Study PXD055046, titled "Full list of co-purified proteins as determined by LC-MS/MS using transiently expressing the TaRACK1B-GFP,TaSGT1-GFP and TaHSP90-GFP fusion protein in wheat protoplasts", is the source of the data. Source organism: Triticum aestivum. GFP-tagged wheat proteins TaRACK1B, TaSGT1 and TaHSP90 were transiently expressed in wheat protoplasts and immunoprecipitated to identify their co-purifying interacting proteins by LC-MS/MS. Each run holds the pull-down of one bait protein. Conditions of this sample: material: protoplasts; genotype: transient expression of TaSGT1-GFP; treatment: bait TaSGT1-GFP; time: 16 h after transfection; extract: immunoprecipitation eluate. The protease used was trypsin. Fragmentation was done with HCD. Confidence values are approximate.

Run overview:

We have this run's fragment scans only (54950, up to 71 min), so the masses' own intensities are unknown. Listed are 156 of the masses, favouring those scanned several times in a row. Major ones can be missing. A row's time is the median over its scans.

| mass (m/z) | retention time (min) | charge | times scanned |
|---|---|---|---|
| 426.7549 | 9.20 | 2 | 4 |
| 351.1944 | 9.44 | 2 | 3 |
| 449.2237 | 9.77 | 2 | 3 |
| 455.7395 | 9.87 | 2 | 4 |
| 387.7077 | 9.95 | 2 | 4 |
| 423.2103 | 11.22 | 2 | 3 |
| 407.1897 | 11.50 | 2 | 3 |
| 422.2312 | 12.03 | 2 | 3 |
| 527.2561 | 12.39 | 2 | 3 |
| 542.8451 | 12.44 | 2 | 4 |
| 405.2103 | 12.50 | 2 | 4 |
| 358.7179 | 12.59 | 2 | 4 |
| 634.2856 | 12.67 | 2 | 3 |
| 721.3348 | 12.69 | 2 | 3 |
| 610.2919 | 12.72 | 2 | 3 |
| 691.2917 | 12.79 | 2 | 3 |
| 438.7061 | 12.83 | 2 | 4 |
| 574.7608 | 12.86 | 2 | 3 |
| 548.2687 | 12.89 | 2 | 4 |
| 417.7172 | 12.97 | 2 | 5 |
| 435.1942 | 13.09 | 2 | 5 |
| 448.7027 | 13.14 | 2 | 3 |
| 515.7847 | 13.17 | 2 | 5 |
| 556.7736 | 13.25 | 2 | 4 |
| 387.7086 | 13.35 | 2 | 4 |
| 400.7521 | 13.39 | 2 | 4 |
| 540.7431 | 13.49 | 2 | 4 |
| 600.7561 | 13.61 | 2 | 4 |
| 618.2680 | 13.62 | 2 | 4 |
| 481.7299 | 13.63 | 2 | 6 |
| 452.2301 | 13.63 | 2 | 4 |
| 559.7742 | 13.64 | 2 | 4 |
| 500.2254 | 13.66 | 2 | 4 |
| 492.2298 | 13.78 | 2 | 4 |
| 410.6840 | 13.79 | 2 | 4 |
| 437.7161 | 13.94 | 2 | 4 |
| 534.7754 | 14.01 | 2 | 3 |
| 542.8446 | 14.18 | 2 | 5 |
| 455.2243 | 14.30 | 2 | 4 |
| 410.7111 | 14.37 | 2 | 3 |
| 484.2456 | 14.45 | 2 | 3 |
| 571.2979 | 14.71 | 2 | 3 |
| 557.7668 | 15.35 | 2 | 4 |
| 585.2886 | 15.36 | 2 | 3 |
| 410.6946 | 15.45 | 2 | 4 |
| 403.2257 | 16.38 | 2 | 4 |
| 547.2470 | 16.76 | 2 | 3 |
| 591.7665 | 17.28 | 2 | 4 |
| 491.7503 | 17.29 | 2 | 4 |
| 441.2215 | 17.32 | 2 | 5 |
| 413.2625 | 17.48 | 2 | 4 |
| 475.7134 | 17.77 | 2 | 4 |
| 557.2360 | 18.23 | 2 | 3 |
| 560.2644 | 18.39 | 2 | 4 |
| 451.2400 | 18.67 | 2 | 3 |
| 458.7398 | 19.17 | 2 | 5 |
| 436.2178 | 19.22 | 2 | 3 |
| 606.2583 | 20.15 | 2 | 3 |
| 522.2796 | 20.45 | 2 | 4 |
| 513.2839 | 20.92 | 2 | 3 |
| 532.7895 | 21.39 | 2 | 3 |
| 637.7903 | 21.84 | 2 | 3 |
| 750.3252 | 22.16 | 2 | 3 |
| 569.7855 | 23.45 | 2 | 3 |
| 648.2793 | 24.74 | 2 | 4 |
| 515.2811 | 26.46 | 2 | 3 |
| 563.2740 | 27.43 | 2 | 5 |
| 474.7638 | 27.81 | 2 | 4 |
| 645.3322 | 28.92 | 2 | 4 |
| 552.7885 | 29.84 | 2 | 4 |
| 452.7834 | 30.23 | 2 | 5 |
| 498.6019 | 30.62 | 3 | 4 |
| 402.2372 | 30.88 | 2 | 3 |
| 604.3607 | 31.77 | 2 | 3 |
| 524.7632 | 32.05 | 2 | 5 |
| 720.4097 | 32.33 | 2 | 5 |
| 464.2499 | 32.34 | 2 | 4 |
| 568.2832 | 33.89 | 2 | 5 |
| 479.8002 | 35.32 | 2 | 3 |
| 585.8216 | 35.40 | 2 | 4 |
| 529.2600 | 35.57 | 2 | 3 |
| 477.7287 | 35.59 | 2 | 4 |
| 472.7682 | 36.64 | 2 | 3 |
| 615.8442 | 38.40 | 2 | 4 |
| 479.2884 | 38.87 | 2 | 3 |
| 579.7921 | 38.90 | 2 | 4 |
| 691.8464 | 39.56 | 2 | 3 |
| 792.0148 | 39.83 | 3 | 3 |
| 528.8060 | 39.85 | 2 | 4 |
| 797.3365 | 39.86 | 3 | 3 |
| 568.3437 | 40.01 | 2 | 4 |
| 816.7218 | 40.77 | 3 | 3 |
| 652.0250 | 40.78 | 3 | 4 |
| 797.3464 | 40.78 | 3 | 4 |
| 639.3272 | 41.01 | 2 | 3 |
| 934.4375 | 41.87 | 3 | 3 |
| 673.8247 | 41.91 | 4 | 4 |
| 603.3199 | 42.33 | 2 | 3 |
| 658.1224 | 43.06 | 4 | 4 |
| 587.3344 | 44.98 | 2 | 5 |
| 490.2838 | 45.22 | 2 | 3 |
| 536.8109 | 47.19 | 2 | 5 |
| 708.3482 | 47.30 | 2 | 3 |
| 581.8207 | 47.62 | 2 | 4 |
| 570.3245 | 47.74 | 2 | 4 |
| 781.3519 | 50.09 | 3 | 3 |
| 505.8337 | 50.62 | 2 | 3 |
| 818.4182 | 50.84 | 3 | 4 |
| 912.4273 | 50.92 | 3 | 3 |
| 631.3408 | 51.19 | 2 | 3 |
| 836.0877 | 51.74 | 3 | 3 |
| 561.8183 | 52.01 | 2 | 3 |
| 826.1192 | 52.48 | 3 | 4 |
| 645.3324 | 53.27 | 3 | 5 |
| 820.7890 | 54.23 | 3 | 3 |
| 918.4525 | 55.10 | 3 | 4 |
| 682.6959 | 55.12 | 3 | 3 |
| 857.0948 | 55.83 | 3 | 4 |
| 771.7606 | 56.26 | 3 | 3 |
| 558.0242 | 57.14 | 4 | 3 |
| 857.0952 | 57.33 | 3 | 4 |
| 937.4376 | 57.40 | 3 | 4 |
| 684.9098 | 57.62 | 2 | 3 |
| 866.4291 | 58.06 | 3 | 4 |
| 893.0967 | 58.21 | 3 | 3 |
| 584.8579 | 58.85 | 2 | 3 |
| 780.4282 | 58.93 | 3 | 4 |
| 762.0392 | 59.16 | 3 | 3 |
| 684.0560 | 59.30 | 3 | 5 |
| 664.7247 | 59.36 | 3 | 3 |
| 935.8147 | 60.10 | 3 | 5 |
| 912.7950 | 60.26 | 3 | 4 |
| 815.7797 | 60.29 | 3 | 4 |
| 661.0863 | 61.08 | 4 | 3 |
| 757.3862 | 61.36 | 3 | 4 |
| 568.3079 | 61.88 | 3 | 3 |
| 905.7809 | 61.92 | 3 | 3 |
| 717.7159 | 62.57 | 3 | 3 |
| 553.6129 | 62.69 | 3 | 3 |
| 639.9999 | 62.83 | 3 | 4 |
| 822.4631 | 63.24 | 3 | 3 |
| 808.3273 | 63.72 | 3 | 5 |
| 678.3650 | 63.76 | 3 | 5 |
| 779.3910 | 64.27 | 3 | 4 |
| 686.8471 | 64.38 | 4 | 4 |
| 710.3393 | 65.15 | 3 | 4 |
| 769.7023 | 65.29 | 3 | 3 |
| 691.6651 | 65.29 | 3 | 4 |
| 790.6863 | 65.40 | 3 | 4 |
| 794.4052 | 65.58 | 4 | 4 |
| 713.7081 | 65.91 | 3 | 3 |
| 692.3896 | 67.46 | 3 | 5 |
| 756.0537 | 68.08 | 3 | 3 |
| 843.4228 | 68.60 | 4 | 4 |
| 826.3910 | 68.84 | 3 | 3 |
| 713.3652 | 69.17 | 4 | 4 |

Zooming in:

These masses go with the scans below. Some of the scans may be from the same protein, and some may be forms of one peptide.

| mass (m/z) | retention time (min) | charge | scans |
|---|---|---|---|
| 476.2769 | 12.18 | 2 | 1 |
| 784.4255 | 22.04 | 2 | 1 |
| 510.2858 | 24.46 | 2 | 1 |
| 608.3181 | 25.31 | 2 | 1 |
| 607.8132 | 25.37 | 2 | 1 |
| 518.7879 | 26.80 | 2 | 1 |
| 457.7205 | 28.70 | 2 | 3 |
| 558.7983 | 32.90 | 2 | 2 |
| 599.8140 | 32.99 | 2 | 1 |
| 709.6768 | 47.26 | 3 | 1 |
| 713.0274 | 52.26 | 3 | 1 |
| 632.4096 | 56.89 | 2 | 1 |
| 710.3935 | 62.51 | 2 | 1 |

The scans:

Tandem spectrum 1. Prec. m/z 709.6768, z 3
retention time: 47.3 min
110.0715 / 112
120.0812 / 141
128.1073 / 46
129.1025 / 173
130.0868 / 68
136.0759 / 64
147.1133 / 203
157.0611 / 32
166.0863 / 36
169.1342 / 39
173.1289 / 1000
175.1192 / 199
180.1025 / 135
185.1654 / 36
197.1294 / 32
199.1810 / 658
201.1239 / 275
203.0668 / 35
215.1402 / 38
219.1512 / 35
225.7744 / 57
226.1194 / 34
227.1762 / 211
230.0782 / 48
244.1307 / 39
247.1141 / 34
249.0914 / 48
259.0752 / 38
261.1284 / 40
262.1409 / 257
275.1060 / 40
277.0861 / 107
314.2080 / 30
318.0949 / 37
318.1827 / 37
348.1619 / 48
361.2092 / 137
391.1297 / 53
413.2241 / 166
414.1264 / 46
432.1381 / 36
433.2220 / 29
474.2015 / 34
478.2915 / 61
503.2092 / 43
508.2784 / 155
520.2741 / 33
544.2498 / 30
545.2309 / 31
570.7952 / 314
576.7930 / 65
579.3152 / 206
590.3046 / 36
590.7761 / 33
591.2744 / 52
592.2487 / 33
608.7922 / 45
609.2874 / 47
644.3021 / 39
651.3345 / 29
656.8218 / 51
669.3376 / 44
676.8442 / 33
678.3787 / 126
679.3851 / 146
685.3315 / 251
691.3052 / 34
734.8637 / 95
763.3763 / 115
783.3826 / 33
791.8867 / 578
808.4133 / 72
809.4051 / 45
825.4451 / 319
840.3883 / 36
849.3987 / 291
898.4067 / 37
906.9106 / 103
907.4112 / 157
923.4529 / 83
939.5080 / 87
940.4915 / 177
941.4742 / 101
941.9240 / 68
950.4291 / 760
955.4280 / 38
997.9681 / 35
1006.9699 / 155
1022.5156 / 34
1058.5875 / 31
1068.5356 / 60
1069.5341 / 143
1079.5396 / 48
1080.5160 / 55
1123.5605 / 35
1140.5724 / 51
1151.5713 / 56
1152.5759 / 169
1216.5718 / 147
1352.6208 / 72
Interpreted peaks: 173.13 int(LS-CO); 950.43 y18^2; 199.18 a2; 791.89 y15^2; 825.45 y6; 570.80 y9^2; 849.40 y16^2; 201.12 int(LS); 685.33 y12^2; 227.18 b2; 175.12 y1; 413.22 y6^2; 907.41 y17^2 iso1; 1006.97 y19^2; 679.39 y5 iso1; 120.08 imm F; 678.38 y5; 763.38 y14^2; 906.91 y17^2; 734.86 y13^2; 808.41 y6-NH3; 1352.62 y12-NH3; 941.92 y18-NH3^2; 478.29 y3; 1140.57 y9; 656.82 y11^2; 230.08 int(DGG); 898.41 y17-NH3^2; 318.09 int(SDD); 590.30 y4-NH3; 840.39 y16-H2O^2; 203.07 int(SD); 1123.56 y9-NH3; 997.97 y19-H2O^2; 1022.52 y8-NH3; 520.27 y8^2; 783.38 y15-NH3^2; 314.21 b3; 433.22 int(EFR)
Potential peptides:
- ILSDDGGVGGDTVDFAEFRR picked at isotope +1 (confidence 99%)
From: Uncharacterized protein (A0A3B5ZZL8)

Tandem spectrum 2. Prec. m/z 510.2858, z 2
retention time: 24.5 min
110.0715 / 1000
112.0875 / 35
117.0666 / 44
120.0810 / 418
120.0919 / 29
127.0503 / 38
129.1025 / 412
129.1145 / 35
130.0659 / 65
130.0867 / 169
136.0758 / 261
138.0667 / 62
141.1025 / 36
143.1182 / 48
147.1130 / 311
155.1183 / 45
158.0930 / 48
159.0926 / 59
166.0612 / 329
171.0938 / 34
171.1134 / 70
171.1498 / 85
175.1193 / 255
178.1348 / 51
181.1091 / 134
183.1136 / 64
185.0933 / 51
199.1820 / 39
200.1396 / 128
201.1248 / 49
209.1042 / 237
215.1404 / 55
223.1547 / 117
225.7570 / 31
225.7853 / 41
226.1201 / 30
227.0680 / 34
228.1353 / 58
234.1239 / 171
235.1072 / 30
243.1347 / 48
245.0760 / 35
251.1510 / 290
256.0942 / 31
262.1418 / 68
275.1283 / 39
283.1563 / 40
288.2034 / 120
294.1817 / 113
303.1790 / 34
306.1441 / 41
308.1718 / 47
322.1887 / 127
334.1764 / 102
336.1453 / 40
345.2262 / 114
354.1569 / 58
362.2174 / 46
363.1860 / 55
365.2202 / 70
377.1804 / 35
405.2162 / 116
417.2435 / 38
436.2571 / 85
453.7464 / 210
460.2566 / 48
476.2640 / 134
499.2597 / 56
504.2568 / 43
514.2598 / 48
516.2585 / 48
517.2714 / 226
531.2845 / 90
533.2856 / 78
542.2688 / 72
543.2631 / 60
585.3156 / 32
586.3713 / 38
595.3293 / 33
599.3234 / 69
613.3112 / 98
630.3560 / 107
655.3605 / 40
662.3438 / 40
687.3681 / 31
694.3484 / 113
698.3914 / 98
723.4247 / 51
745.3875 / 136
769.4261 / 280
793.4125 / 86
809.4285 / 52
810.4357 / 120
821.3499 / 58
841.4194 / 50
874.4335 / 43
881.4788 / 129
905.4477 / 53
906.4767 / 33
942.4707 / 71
Interpreted peaks: 110.07 imm H; 120.08 imm F; 129.10 y1-H2O; 147.11 y1; 251.15 b2; 769.43 y7; 136.08 imm Y; 453.75 y8^2; 130.09 y1-NH3; 322.19 b3; 223.15 a2; 405.22 int(AVYA); 294.18 y2; 334.18 int(AVY); 698.39 y6; 436.26 y4; 365.22 y3; 599.32 y5; 308.17 int(HAV); 306.14 int(YAA); 655.36 b6; 906.48 y8
Potential peptides:
- IHAVYAAFK (confidence 99%)
From: Carbamoyl phosphate synthase arginine-specific large chain, chloroplastic (LOC123078414, A0A3B6GW65)

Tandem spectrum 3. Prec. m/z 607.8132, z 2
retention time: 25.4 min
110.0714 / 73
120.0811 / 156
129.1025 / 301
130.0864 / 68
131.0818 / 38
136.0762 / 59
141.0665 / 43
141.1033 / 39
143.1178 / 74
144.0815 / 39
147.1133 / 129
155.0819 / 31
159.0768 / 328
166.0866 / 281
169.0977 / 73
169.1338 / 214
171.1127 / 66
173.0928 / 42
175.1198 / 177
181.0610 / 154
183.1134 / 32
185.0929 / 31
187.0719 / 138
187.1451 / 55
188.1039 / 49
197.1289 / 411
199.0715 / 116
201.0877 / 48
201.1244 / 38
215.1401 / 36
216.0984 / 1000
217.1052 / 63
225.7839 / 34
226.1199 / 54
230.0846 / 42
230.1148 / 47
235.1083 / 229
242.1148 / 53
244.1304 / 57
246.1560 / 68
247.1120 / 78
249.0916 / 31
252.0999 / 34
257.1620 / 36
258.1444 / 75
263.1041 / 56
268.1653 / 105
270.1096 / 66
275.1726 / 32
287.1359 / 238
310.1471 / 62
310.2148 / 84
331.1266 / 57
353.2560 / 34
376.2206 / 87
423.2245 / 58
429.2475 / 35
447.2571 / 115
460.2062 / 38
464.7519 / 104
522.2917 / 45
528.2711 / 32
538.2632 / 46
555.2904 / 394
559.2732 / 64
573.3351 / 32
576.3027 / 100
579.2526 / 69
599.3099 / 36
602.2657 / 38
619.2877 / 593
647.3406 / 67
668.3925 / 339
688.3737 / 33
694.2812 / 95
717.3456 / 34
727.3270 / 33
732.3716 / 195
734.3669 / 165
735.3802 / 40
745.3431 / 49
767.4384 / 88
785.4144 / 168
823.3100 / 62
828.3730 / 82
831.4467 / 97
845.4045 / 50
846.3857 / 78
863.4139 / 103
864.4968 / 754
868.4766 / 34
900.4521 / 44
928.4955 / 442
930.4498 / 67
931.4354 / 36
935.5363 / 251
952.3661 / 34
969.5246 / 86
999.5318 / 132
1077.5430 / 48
Interpreted peaks: 216.10 b2; 864.50 y8-CH4SO; 619.29 y5; 928.50 y8; 555.29 y10-H2O^2; 935.54 y9-CH4SO; 287.14 b3; 732.37 y6; 175.12 y1; 999.53 y9; 199.07 b2-NH3; 268.17 int(APV); 464.75 y8^2; 831.45 y7; 767.44 y7-CH4SO; 310.21 int(PVI); 246.16 y2; 270.11 b3-NH3; 310.15 y5^2; 188.10 a2; 602.27 y5-NH3
Potential peptides:
- SQAPVIPM[Oxidation]EAR (confidence 99%)
From: Uncharacterized protein (A0A3B5ZZL8)

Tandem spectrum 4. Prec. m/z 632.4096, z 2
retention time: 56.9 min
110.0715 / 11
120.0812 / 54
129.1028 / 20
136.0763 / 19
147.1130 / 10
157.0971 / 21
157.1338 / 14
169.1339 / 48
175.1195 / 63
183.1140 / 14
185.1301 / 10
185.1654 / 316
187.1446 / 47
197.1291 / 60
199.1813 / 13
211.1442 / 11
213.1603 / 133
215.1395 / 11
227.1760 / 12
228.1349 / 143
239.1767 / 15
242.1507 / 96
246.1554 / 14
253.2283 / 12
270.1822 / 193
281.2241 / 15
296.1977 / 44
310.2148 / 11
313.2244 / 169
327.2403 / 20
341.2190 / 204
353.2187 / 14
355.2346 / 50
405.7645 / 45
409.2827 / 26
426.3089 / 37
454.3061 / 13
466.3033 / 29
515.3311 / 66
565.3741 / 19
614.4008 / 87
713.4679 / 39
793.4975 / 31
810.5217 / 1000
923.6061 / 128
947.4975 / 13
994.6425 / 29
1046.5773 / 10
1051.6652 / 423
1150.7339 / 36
Interpreted peaks: 810.52 y8; 1051.67 y11; 185.17 a2; 341.22 b4; 270.18 b3; 313.22 a4; 228.13 int(VGA); 213.16 b2; 923.61 y9; 242.15 int(GAL); 614.40 y6; 515.33 y5; 175.12 y1; 197.13 int(PV); 169.13 int(PV-CO); 405.76 y8^2; 296.20 int(PVV); 713.47 y7; 426.31 a5; 1150.73 y12; 793.50 y8-NH3; 466.30 int(PVVGL); 994.64 y10; 409.28 int(LPVV); 157.10 int(VG); 129.10 int(VG-CO); 565.37 int(PVVGLV); 353.22 int(PVVG); 157.13 int(AL-CO); 246.16 y2; 454.31 b5; 211.14 int(LP); 310.21 int(LPV); 185.13 int(AL)
Potential peptides:
- IVGALPVVGLVAR (confidence 99%)
From: Uncharacterized protein (A0A3B5ZZL8)

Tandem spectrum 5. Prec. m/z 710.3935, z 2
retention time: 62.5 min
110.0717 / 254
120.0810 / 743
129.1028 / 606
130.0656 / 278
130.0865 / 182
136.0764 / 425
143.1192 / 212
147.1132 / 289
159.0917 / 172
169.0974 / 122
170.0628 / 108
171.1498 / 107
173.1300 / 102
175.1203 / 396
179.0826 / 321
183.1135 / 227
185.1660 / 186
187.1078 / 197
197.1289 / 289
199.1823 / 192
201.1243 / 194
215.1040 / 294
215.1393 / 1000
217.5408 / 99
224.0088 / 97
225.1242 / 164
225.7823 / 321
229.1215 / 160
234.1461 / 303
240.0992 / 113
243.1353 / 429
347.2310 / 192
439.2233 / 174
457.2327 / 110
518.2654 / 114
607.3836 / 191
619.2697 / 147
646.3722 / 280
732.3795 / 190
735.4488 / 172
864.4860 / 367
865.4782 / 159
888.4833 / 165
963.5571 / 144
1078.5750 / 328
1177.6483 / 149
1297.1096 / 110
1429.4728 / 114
Interpreted peaks: 215.14 a2; 120.08 imm F; 129.10 y1-H2O; 243.14 b2; 864.49 y7; 1078.58 y9; 234.15 y2; 215.10 int(VD); 147.11 y1; 183.11 int(IS-H2O); 187.11 int(VD-CO); 201.12 int(IS); 347.23 y3; 607.38 y5; 130.09 y1-NH3; 439.22 b4-H2O; 735.45 y6; 225.12 b2-H2O; 229.12 int(VE); 1177.65 y10; 963.56 y8; 518.27 int(EQFL); 457.23 b4; 173.13 int(IS-CO)
Potential peptides:
- ELVDVEQFLISK (confidence 99%)
From: Carbamoyl phosphate synthase arginine-specific large chain, chloroplastic (LOC123078414, A0A3B6GW65)

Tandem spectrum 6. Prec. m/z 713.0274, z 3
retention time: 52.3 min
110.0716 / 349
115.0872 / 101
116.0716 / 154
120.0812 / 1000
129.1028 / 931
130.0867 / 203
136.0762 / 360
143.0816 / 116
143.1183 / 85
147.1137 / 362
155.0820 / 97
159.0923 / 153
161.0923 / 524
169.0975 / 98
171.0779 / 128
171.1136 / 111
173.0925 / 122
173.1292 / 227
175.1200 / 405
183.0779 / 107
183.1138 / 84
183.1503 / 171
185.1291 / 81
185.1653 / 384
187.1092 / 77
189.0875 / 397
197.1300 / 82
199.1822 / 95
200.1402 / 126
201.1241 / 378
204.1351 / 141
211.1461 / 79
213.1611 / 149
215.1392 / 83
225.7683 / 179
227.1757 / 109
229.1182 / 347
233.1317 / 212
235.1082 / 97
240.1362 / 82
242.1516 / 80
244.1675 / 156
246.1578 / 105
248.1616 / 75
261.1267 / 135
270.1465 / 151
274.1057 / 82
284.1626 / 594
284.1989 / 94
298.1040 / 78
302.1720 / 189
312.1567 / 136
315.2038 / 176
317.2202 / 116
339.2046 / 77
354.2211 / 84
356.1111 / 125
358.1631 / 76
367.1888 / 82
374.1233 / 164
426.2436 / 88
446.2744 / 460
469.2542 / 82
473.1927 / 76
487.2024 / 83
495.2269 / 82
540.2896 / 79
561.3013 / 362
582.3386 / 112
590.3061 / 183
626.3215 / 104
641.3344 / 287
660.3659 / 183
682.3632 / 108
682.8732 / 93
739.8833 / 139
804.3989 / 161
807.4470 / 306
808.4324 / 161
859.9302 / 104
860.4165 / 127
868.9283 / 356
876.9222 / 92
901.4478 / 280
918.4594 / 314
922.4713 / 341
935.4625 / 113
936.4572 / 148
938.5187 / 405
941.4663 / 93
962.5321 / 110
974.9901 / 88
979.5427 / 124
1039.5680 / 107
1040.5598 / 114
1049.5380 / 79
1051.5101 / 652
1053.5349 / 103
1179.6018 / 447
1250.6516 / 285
Interpreted peaks: 120.08 imm F; 1051.51 y9; 284.16 b3-H2O; 161.09 a2; 446.27 y4; 1179.60 y10; 175.12 y1; 189.09 b2; 185.17 int(LV-CO); 201.12 int(SL); 561.30 y5; 868.93 y15^2; 229.12 int(VE); 922.47 y8; 918.46 y16^2; 807.45 y7; 1250.65 y11; 173.13 int(SL-CO); 302.17 b3; 660.37 y6; 590.31 y10^2; 374.12 int(EED); 804.40 y14^2; 213.16 int(LV); 739.88 y13^2; 171.08 b2-H2O; 860.42 y15-NH3^2; 200.14 int(AK); 356.11 int(EED-H2O); 682.36 y12^2; 246.16 y2; 859.93 y15-H2O^2; 974.99 y17^2; 183.11 int(SL-H2O); 487.20 int(EEDL); 185.13 int(LA); 473.19 int(VEED); 358.16 int(VEE)
Potential peptides:
- TSLVEEDLAKEDFVDSIAR (confidence 99%)
From: Ketoreductase domain-containing protein (LOC123097932, A0A3B6JKG3)

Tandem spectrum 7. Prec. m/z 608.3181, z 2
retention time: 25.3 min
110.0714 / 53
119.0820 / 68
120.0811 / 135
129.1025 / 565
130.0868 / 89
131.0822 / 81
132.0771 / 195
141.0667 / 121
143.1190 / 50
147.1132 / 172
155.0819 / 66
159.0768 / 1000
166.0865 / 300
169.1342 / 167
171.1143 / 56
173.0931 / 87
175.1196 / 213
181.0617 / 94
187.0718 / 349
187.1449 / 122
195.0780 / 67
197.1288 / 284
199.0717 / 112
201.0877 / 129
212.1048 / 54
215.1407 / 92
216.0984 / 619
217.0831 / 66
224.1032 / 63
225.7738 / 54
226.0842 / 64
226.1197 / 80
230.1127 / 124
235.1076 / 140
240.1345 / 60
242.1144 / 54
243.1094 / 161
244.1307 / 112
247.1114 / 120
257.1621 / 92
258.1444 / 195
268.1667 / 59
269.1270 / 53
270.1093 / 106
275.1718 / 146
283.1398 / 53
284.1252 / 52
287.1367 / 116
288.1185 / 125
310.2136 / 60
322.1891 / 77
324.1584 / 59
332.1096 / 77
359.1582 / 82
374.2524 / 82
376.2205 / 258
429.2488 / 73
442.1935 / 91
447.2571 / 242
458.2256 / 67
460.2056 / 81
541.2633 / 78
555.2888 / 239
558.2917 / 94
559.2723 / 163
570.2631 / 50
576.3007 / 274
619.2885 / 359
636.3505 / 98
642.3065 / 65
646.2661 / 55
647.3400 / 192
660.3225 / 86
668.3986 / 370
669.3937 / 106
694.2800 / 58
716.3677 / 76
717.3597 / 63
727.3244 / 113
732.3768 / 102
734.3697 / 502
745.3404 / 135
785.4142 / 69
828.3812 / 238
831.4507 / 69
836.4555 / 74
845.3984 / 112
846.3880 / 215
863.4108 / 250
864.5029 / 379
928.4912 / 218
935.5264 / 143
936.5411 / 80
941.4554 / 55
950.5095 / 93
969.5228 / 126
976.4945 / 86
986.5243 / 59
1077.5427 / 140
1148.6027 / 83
Interpreted peaks: 216.10 b2; 864.50 y8-CH4SO; 619.29 y5; 555.29 y10-H2O^2; 928.49 y8; 175.12 y1; 287.14 b3; 199.07 b2-NH3; 270.11 b3-NH3; 732.38 y6; 831.45 y7; 269.13 b3-H2O
Potential peptides:
- SQAPVIPM[Oxidation]EAR picked at isotope +1 (confidence 95%)
From: Uncharacterized protein (A0A3B5ZZL8)

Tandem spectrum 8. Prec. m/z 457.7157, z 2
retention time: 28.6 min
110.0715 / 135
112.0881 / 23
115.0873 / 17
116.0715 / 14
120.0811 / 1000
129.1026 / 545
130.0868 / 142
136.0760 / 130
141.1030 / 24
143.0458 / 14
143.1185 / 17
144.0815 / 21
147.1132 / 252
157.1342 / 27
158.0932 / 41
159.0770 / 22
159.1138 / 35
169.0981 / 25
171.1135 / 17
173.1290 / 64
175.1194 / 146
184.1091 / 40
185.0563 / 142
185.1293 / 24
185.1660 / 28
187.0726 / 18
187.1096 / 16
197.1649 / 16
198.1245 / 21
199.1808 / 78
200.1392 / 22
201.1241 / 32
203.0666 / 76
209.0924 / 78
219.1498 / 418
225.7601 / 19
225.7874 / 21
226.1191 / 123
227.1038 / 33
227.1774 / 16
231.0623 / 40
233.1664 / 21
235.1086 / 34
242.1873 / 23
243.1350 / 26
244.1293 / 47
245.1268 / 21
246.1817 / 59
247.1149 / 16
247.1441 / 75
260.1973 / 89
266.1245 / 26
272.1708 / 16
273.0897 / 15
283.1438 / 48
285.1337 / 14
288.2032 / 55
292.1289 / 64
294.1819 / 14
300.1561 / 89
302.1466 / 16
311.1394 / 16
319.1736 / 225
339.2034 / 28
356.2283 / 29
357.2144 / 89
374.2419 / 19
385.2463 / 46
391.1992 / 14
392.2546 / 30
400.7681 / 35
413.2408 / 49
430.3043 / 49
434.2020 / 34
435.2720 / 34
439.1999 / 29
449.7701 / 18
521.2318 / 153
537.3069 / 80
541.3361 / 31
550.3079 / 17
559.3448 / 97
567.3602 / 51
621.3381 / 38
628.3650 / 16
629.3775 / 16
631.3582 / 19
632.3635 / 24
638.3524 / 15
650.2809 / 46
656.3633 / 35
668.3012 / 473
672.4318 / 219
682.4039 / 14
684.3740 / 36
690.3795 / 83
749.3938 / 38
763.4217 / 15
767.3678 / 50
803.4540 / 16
Interpreted peaks: 120.08 imm F; 129.10 y1-H2O; 147.11 y1; 130.09 y1-NH3; 136.08 imm Y; 357.21 y3-NH3; 537.31 y4; 203.07 a2; 246.18 y2; 231.06 b2; 684.37 y5; 356.23 y3-H2O; 439.20 int(FYQ); 374.24 y3; 391.20 y6-H2O^2
Potential peptides:
- DDFYQVK (confidence 95%)
From: Carbamoyl phosphate synthase arginine-specific large chain, chloroplastic (LOC123078414, A0A3B6GW65)
Likely co-fragmented peptide: FVFSDGSR (2+, m/z 457.72): 175.12 y1; 247.14 b2; 319.17 y3; 434.20 y4; 521.23 y5; 668.30 y6; 767.37 y7

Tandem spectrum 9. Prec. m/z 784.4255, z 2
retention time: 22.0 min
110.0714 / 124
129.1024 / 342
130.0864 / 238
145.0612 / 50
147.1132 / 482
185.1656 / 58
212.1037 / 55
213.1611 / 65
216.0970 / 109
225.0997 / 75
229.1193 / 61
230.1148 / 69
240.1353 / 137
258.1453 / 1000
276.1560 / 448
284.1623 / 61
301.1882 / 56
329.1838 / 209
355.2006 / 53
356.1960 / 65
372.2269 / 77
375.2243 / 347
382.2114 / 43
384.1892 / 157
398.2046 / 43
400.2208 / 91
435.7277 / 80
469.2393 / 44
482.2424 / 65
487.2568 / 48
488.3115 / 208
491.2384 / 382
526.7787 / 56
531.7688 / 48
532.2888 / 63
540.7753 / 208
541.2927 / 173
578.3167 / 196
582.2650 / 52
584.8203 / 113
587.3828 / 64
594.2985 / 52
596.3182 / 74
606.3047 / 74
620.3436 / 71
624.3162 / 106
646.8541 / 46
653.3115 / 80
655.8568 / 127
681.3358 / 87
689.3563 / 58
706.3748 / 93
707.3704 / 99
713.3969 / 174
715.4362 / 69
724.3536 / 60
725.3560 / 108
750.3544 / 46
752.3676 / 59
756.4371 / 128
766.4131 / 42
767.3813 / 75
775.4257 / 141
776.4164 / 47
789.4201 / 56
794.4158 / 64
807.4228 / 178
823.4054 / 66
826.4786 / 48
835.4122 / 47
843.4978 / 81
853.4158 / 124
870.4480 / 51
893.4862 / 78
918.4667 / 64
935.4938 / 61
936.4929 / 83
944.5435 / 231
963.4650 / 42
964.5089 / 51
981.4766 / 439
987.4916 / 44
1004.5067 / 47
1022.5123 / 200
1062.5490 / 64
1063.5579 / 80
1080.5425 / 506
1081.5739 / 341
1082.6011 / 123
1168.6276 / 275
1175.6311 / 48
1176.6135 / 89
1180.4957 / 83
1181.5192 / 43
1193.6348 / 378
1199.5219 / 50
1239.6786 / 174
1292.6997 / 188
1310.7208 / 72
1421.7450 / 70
Interpreted peaks: 258.15 b3; 1080.54 b11; 147.11 y1; 276.16 y2; 981.48 b10; 491.24 b10^2; 1193.63 b12; 375.22 y3; 129.10 y1-H2O; 1168.63 y10; 130.09 y1-NH3; 944.54 y8; 329.18 b4; 540.78 b11^2; 488.31 y4; 1292.70 b13; 1239.68 y11; 775.43 prec-H2O^2; 240.14 b3-H2O; 655.86 y12^2; 110.07 imm H; 853.42 b9; 584.82 y10^2; 725.36 b8; 624.32 b7; 400.22 b5; 1176.61 b12-NH3; 843.50 y7; 1063.56 b11-H2O iso1; 372.23 a5; 225.10 int(SH); 596.32 a7; 606.30 b7-H2O; 1310.72 y12; 620.34 y11^2; 1421.75 b14; 230.11 int(TQ); 715.44 y6; 356.20 int(QQV); 213.16 int(VL); 482.24 b10-H2O^2; 1062.55 b11-H2O; 587.38 y5; 229.12 int(VE); 185.17 int(VL-CO); 301.19 a4; 212.10 int(TQ-H2O); 145.06 b2; 1175.63 b12-H2O; 531.77 b11-H2O^2; 487.26 b6; 826.48 y7-NH3; 835.41 b9-H2O; 646.85 b13^2; 469.24 b6-H2O; 382.21 b5-H2O; 963.47 b10-H2O
Potential peptides:
- SGLAASHTQQVLVEK (confidence 99%)
From: Carbamoyl phosphate synthase arginine-specific large chain, chloroplastic (LOC123078414, A0A3B6GW65)

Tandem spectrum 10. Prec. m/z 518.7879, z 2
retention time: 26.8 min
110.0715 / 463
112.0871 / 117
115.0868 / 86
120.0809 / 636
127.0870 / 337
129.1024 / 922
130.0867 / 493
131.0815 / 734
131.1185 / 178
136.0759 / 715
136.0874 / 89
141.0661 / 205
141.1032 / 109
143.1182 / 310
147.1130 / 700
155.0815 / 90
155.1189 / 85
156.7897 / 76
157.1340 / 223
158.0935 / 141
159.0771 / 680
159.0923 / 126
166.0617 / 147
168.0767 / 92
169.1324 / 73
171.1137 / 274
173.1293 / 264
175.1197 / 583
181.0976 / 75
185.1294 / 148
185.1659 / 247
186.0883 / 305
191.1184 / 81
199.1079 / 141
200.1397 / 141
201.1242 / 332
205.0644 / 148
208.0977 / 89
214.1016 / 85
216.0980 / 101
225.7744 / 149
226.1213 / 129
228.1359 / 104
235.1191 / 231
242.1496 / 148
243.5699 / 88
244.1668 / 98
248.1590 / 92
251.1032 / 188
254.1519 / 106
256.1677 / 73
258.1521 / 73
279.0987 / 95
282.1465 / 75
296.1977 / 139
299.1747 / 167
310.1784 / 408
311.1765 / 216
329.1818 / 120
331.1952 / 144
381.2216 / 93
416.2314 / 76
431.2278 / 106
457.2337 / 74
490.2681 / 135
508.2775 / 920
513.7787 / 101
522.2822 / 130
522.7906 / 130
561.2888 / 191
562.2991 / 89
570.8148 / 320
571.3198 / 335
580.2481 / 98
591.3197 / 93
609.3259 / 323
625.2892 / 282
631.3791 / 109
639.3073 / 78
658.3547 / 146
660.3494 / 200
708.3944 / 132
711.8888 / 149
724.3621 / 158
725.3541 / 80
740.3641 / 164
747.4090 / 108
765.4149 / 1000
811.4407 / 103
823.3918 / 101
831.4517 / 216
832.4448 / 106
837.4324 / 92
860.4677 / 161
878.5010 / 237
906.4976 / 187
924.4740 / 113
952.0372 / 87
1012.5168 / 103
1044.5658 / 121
Interpreted peaks: 765.41 y7; 129.10 y1-H2O; 508.28 y4; 131.08 a2; 136.08 imm Y; 147.11 y1; 159.08 b2; 130.09 y1-NH3; 310.18 y2; 609.33 y5; 878.50 y8; 141.07 b2-H2O; 242.15 int(ALG); 490.27 y4-H2O; 708.39 y6; 329.18 b4; 747.41 y7-H2O; 254.15 b3-H2O; 244.17 a3; 591.32 y5-H2O
Potential peptides:
- SALGVTPTYK (confidence 99%)
From: Carbamoyl phosphate synthase arginine-specific large chain, chloroplastic (LOC123078414, A0A3B6GW65)

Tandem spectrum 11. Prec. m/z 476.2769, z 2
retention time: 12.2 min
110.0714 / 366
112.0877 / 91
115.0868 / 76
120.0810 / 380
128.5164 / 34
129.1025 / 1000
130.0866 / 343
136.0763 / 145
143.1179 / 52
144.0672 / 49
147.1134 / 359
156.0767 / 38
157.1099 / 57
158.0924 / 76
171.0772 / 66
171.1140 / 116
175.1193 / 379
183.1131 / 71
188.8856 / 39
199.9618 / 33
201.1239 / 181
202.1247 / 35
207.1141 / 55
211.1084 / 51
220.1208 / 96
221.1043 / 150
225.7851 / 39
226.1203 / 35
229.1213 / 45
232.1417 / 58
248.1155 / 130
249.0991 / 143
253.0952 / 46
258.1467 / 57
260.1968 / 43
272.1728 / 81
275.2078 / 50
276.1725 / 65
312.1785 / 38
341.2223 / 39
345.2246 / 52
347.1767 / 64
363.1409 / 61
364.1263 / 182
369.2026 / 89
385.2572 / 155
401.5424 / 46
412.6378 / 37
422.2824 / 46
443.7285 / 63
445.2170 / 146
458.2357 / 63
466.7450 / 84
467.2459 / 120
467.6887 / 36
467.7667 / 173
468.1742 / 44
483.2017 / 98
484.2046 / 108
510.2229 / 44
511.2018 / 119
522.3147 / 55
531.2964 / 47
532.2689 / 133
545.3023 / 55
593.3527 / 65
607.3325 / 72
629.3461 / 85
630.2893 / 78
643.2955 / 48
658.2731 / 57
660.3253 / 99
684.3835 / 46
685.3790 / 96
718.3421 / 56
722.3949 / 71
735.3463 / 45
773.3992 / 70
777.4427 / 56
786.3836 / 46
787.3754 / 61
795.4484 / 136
Interpreted peaks: 175.12 y1; 110.07 imm H; 467.77 prec-NH3^2; 795.45 y7; 112.09 imm R-NH3; 158.09 y1-NH3; 607.33 b5; 232.14 y2; 157.11 y1-H2O; 777.44 b7; 545.30 y5; 345.22 y3; 229.12 y4-NH3^2
Potential peptides:
- RHLAEIGR (confidence 95%)
From: Carbamoyl phosphate synthase arginine-specific large chain, chloroplastic (LOC123078414, A0A3B6GW65)
Likely co-fragmented peptide: EVEAHPIR (2+, m/z 475.75): 385.26 y3; 522.31 y4; 593.35 y5; 722.39 y6

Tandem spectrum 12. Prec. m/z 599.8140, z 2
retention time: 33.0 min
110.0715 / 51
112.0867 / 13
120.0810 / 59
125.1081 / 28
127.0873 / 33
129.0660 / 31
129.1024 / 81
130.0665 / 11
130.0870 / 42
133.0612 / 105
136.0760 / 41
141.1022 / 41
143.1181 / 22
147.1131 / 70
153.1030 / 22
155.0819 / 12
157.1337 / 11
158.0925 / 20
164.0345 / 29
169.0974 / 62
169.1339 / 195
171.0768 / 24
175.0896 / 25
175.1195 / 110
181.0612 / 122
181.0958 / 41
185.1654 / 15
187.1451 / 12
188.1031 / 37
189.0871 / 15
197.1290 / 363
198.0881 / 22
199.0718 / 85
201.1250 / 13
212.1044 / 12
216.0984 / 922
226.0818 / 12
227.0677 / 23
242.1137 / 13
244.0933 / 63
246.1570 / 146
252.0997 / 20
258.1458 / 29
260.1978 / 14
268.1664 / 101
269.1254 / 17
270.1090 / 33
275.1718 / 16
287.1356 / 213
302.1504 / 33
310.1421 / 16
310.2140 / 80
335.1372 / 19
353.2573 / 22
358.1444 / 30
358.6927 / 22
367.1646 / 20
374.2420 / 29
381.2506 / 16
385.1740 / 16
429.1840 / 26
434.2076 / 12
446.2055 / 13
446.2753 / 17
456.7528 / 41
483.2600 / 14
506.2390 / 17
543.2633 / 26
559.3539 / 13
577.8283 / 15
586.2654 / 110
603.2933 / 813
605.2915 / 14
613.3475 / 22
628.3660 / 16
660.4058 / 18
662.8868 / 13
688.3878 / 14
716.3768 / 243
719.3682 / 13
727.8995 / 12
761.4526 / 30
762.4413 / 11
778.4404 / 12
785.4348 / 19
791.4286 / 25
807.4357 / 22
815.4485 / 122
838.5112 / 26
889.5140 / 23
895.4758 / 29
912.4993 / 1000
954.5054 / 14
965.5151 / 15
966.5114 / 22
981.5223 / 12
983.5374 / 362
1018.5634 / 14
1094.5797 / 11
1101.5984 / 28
Against scan 3, this peptide measures about 16.00 Da lighter. Shared peaks include that scan's b2, b3, y1 and y2. Shifted by that mass, divided by the ion's charge: that scan's y5 to 603.29, y5^2 to 302.15, y6 to 716.38, y7 to 815.45, y8 to 912.50.
Interpreted peaks: 912.50 y8; 216.10 b2; 603.29 y5; 197.13 int(PV); 983.54 y9; 716.38 y6; 287.14 b3; 169.13 int(PV-CO); 246.16 y2; 815.45 y7; 586.27 y5-NH3; 175.12 y1; 268.17 int(APV); 199.07 b2-NH3; 310.21 int(PVI); 169.10 int(AP); 456.75 y8^2; 141.10 int(AP-CO); 188.10 a2; 302.15 y5^2; 270.11 b3-NH3; 358.14 int(PME); 895.48 y8-NH3; 429.18 int(PMEA); 198.09 b2-H2O; 966.51 y9-NH3; 358.69 y6^2; 367.16 b4-NH3; 158.09 y1-NH3; 269.13 b3-H2O; 506.24 y4; 381.25 int(APVI); 483.26 b5; 112.09 imm R-NH3
Potential peptides:
- SQAPVIPMEAR (confidence 99%)
From: Uncharacterized protein (A0A3B5ZZL8)

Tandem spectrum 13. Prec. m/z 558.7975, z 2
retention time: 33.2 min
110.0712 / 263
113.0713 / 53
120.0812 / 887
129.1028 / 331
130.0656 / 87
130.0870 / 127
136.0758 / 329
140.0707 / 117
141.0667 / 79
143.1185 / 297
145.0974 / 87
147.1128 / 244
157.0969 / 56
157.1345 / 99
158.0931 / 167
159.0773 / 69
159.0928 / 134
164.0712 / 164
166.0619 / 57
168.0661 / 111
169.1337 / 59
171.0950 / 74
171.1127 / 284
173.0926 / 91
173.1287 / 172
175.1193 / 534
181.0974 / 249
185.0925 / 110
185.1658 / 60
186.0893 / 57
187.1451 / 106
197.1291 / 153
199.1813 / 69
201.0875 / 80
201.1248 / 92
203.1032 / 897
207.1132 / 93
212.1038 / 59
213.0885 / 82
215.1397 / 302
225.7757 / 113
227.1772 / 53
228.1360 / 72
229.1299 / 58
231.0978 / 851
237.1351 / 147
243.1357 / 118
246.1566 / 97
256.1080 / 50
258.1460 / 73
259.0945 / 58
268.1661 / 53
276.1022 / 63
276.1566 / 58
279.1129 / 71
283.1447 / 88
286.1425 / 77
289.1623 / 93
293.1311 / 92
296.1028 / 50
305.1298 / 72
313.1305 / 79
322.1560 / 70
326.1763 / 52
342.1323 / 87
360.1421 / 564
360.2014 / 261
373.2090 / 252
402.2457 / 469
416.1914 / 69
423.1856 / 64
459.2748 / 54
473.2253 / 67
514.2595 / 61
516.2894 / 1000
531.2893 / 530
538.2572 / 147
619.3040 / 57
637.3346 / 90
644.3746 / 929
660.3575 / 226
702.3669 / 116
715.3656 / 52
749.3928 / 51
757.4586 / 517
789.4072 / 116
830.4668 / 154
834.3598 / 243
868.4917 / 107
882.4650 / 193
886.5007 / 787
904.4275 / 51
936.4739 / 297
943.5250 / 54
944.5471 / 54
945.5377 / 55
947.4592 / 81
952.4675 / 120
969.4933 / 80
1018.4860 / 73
Interpreted peaks: 644.37 y6; 203.10 a2; 231.10 b2; 886.50 y8; 360.14 b3; 175.12 y1; 531.29 y5; 757.46 y7; 402.25 y4; 158.09 y1-NH3; 868.49 y8-H2O; 246.16 y2; 342.13 b3-H2O; 213.09 b2-H2O; 286.14 int(EGV); 228.14 int(GVA); 473.23 b4; 514.26 y5-NH3; 229.13 y2-NH3
Potential peptides:
- TEEILEGVAR (confidence 99%)
From: Uncharacterized protein (A0A3B5ZZL8)

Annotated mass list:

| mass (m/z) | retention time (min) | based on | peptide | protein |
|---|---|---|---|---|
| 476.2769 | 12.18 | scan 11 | RHLAEIGR | Carbamoyl phosphate synthase arginine-specific large chain, chloroplastic (A0A3B6GW65) |
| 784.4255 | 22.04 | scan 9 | SGLAASHTQQVLVEK | Carbamoyl phosphate synthase arginine-specific large chain, chloroplastic (A0A3B6GW65) |
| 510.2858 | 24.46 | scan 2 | IHAVYAAFK | Carbamoyl phosphate synthase arginine-specific large chain, chloroplastic (A0A3B6GW65) |
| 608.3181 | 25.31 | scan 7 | SQAPVIPM[Oxidation]EAR picked at isotope +1 | Uncharacterized protein (A0A3B5ZZL8) |
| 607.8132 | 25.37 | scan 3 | SQAPVIPM[Oxidation]EAR | Uncharacterized protein (A0A3B5ZZL8) |
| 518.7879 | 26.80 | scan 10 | SALGVTPTYK | Carbamoyl phosphate synthase arginine-specific large chain, chloroplastic (A0A3B6GW65) |
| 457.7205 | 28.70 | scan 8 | DDFYQVK | Carbamoyl phosphate synthase arginine-specific large chain, chloroplastic (A0A3B6GW65) |
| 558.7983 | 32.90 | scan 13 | TEEILEGVAR | Uncharacterized protein (A0A3B5ZZL8) |
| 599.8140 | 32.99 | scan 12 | SQAPVIPMEAR | Uncharacterized protein (A0A3B5ZZL8) |
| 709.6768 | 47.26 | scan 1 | ILSDDGGVGGDTVDFAEFRR picked at isotope +1 | Uncharacterized protein (A0A3B5ZZL8) |
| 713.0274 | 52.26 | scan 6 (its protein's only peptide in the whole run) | TSLVEEDLAKEDFVDSIAR | Ketoreductase domain-containing protein (A0A3B6JKG3) (rests on one peptide) |
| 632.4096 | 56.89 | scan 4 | IVGALPVVGLVAR | Uncharacterized protein (A0A3B5ZZL8) |
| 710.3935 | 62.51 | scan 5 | ELVDVEQFLISK | Carbamoyl phosphate synthase arginine-specific large chain, chloroplastic (A0A3B6GW65) |

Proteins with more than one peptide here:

- Scans 1, 3, 4, 7, 12 and 13: 4 peptides of Uncharacterized protein (A0A3B5ZZL8). These scans cover residues 60-92, 138-147 and 177-187 of its 310 residues.
- Scans 2, 5, 8, 9, 10 and 11: 6 peptides of Carbamoyl phosphate synthase arginine-specific large chain, chloroplastic (LOC123078414, A0A3B6GW65). These scans cover residues 265-279, 506-514, 538-549, 557-563, 588-597 and 1039-1046 of its 1172 residues.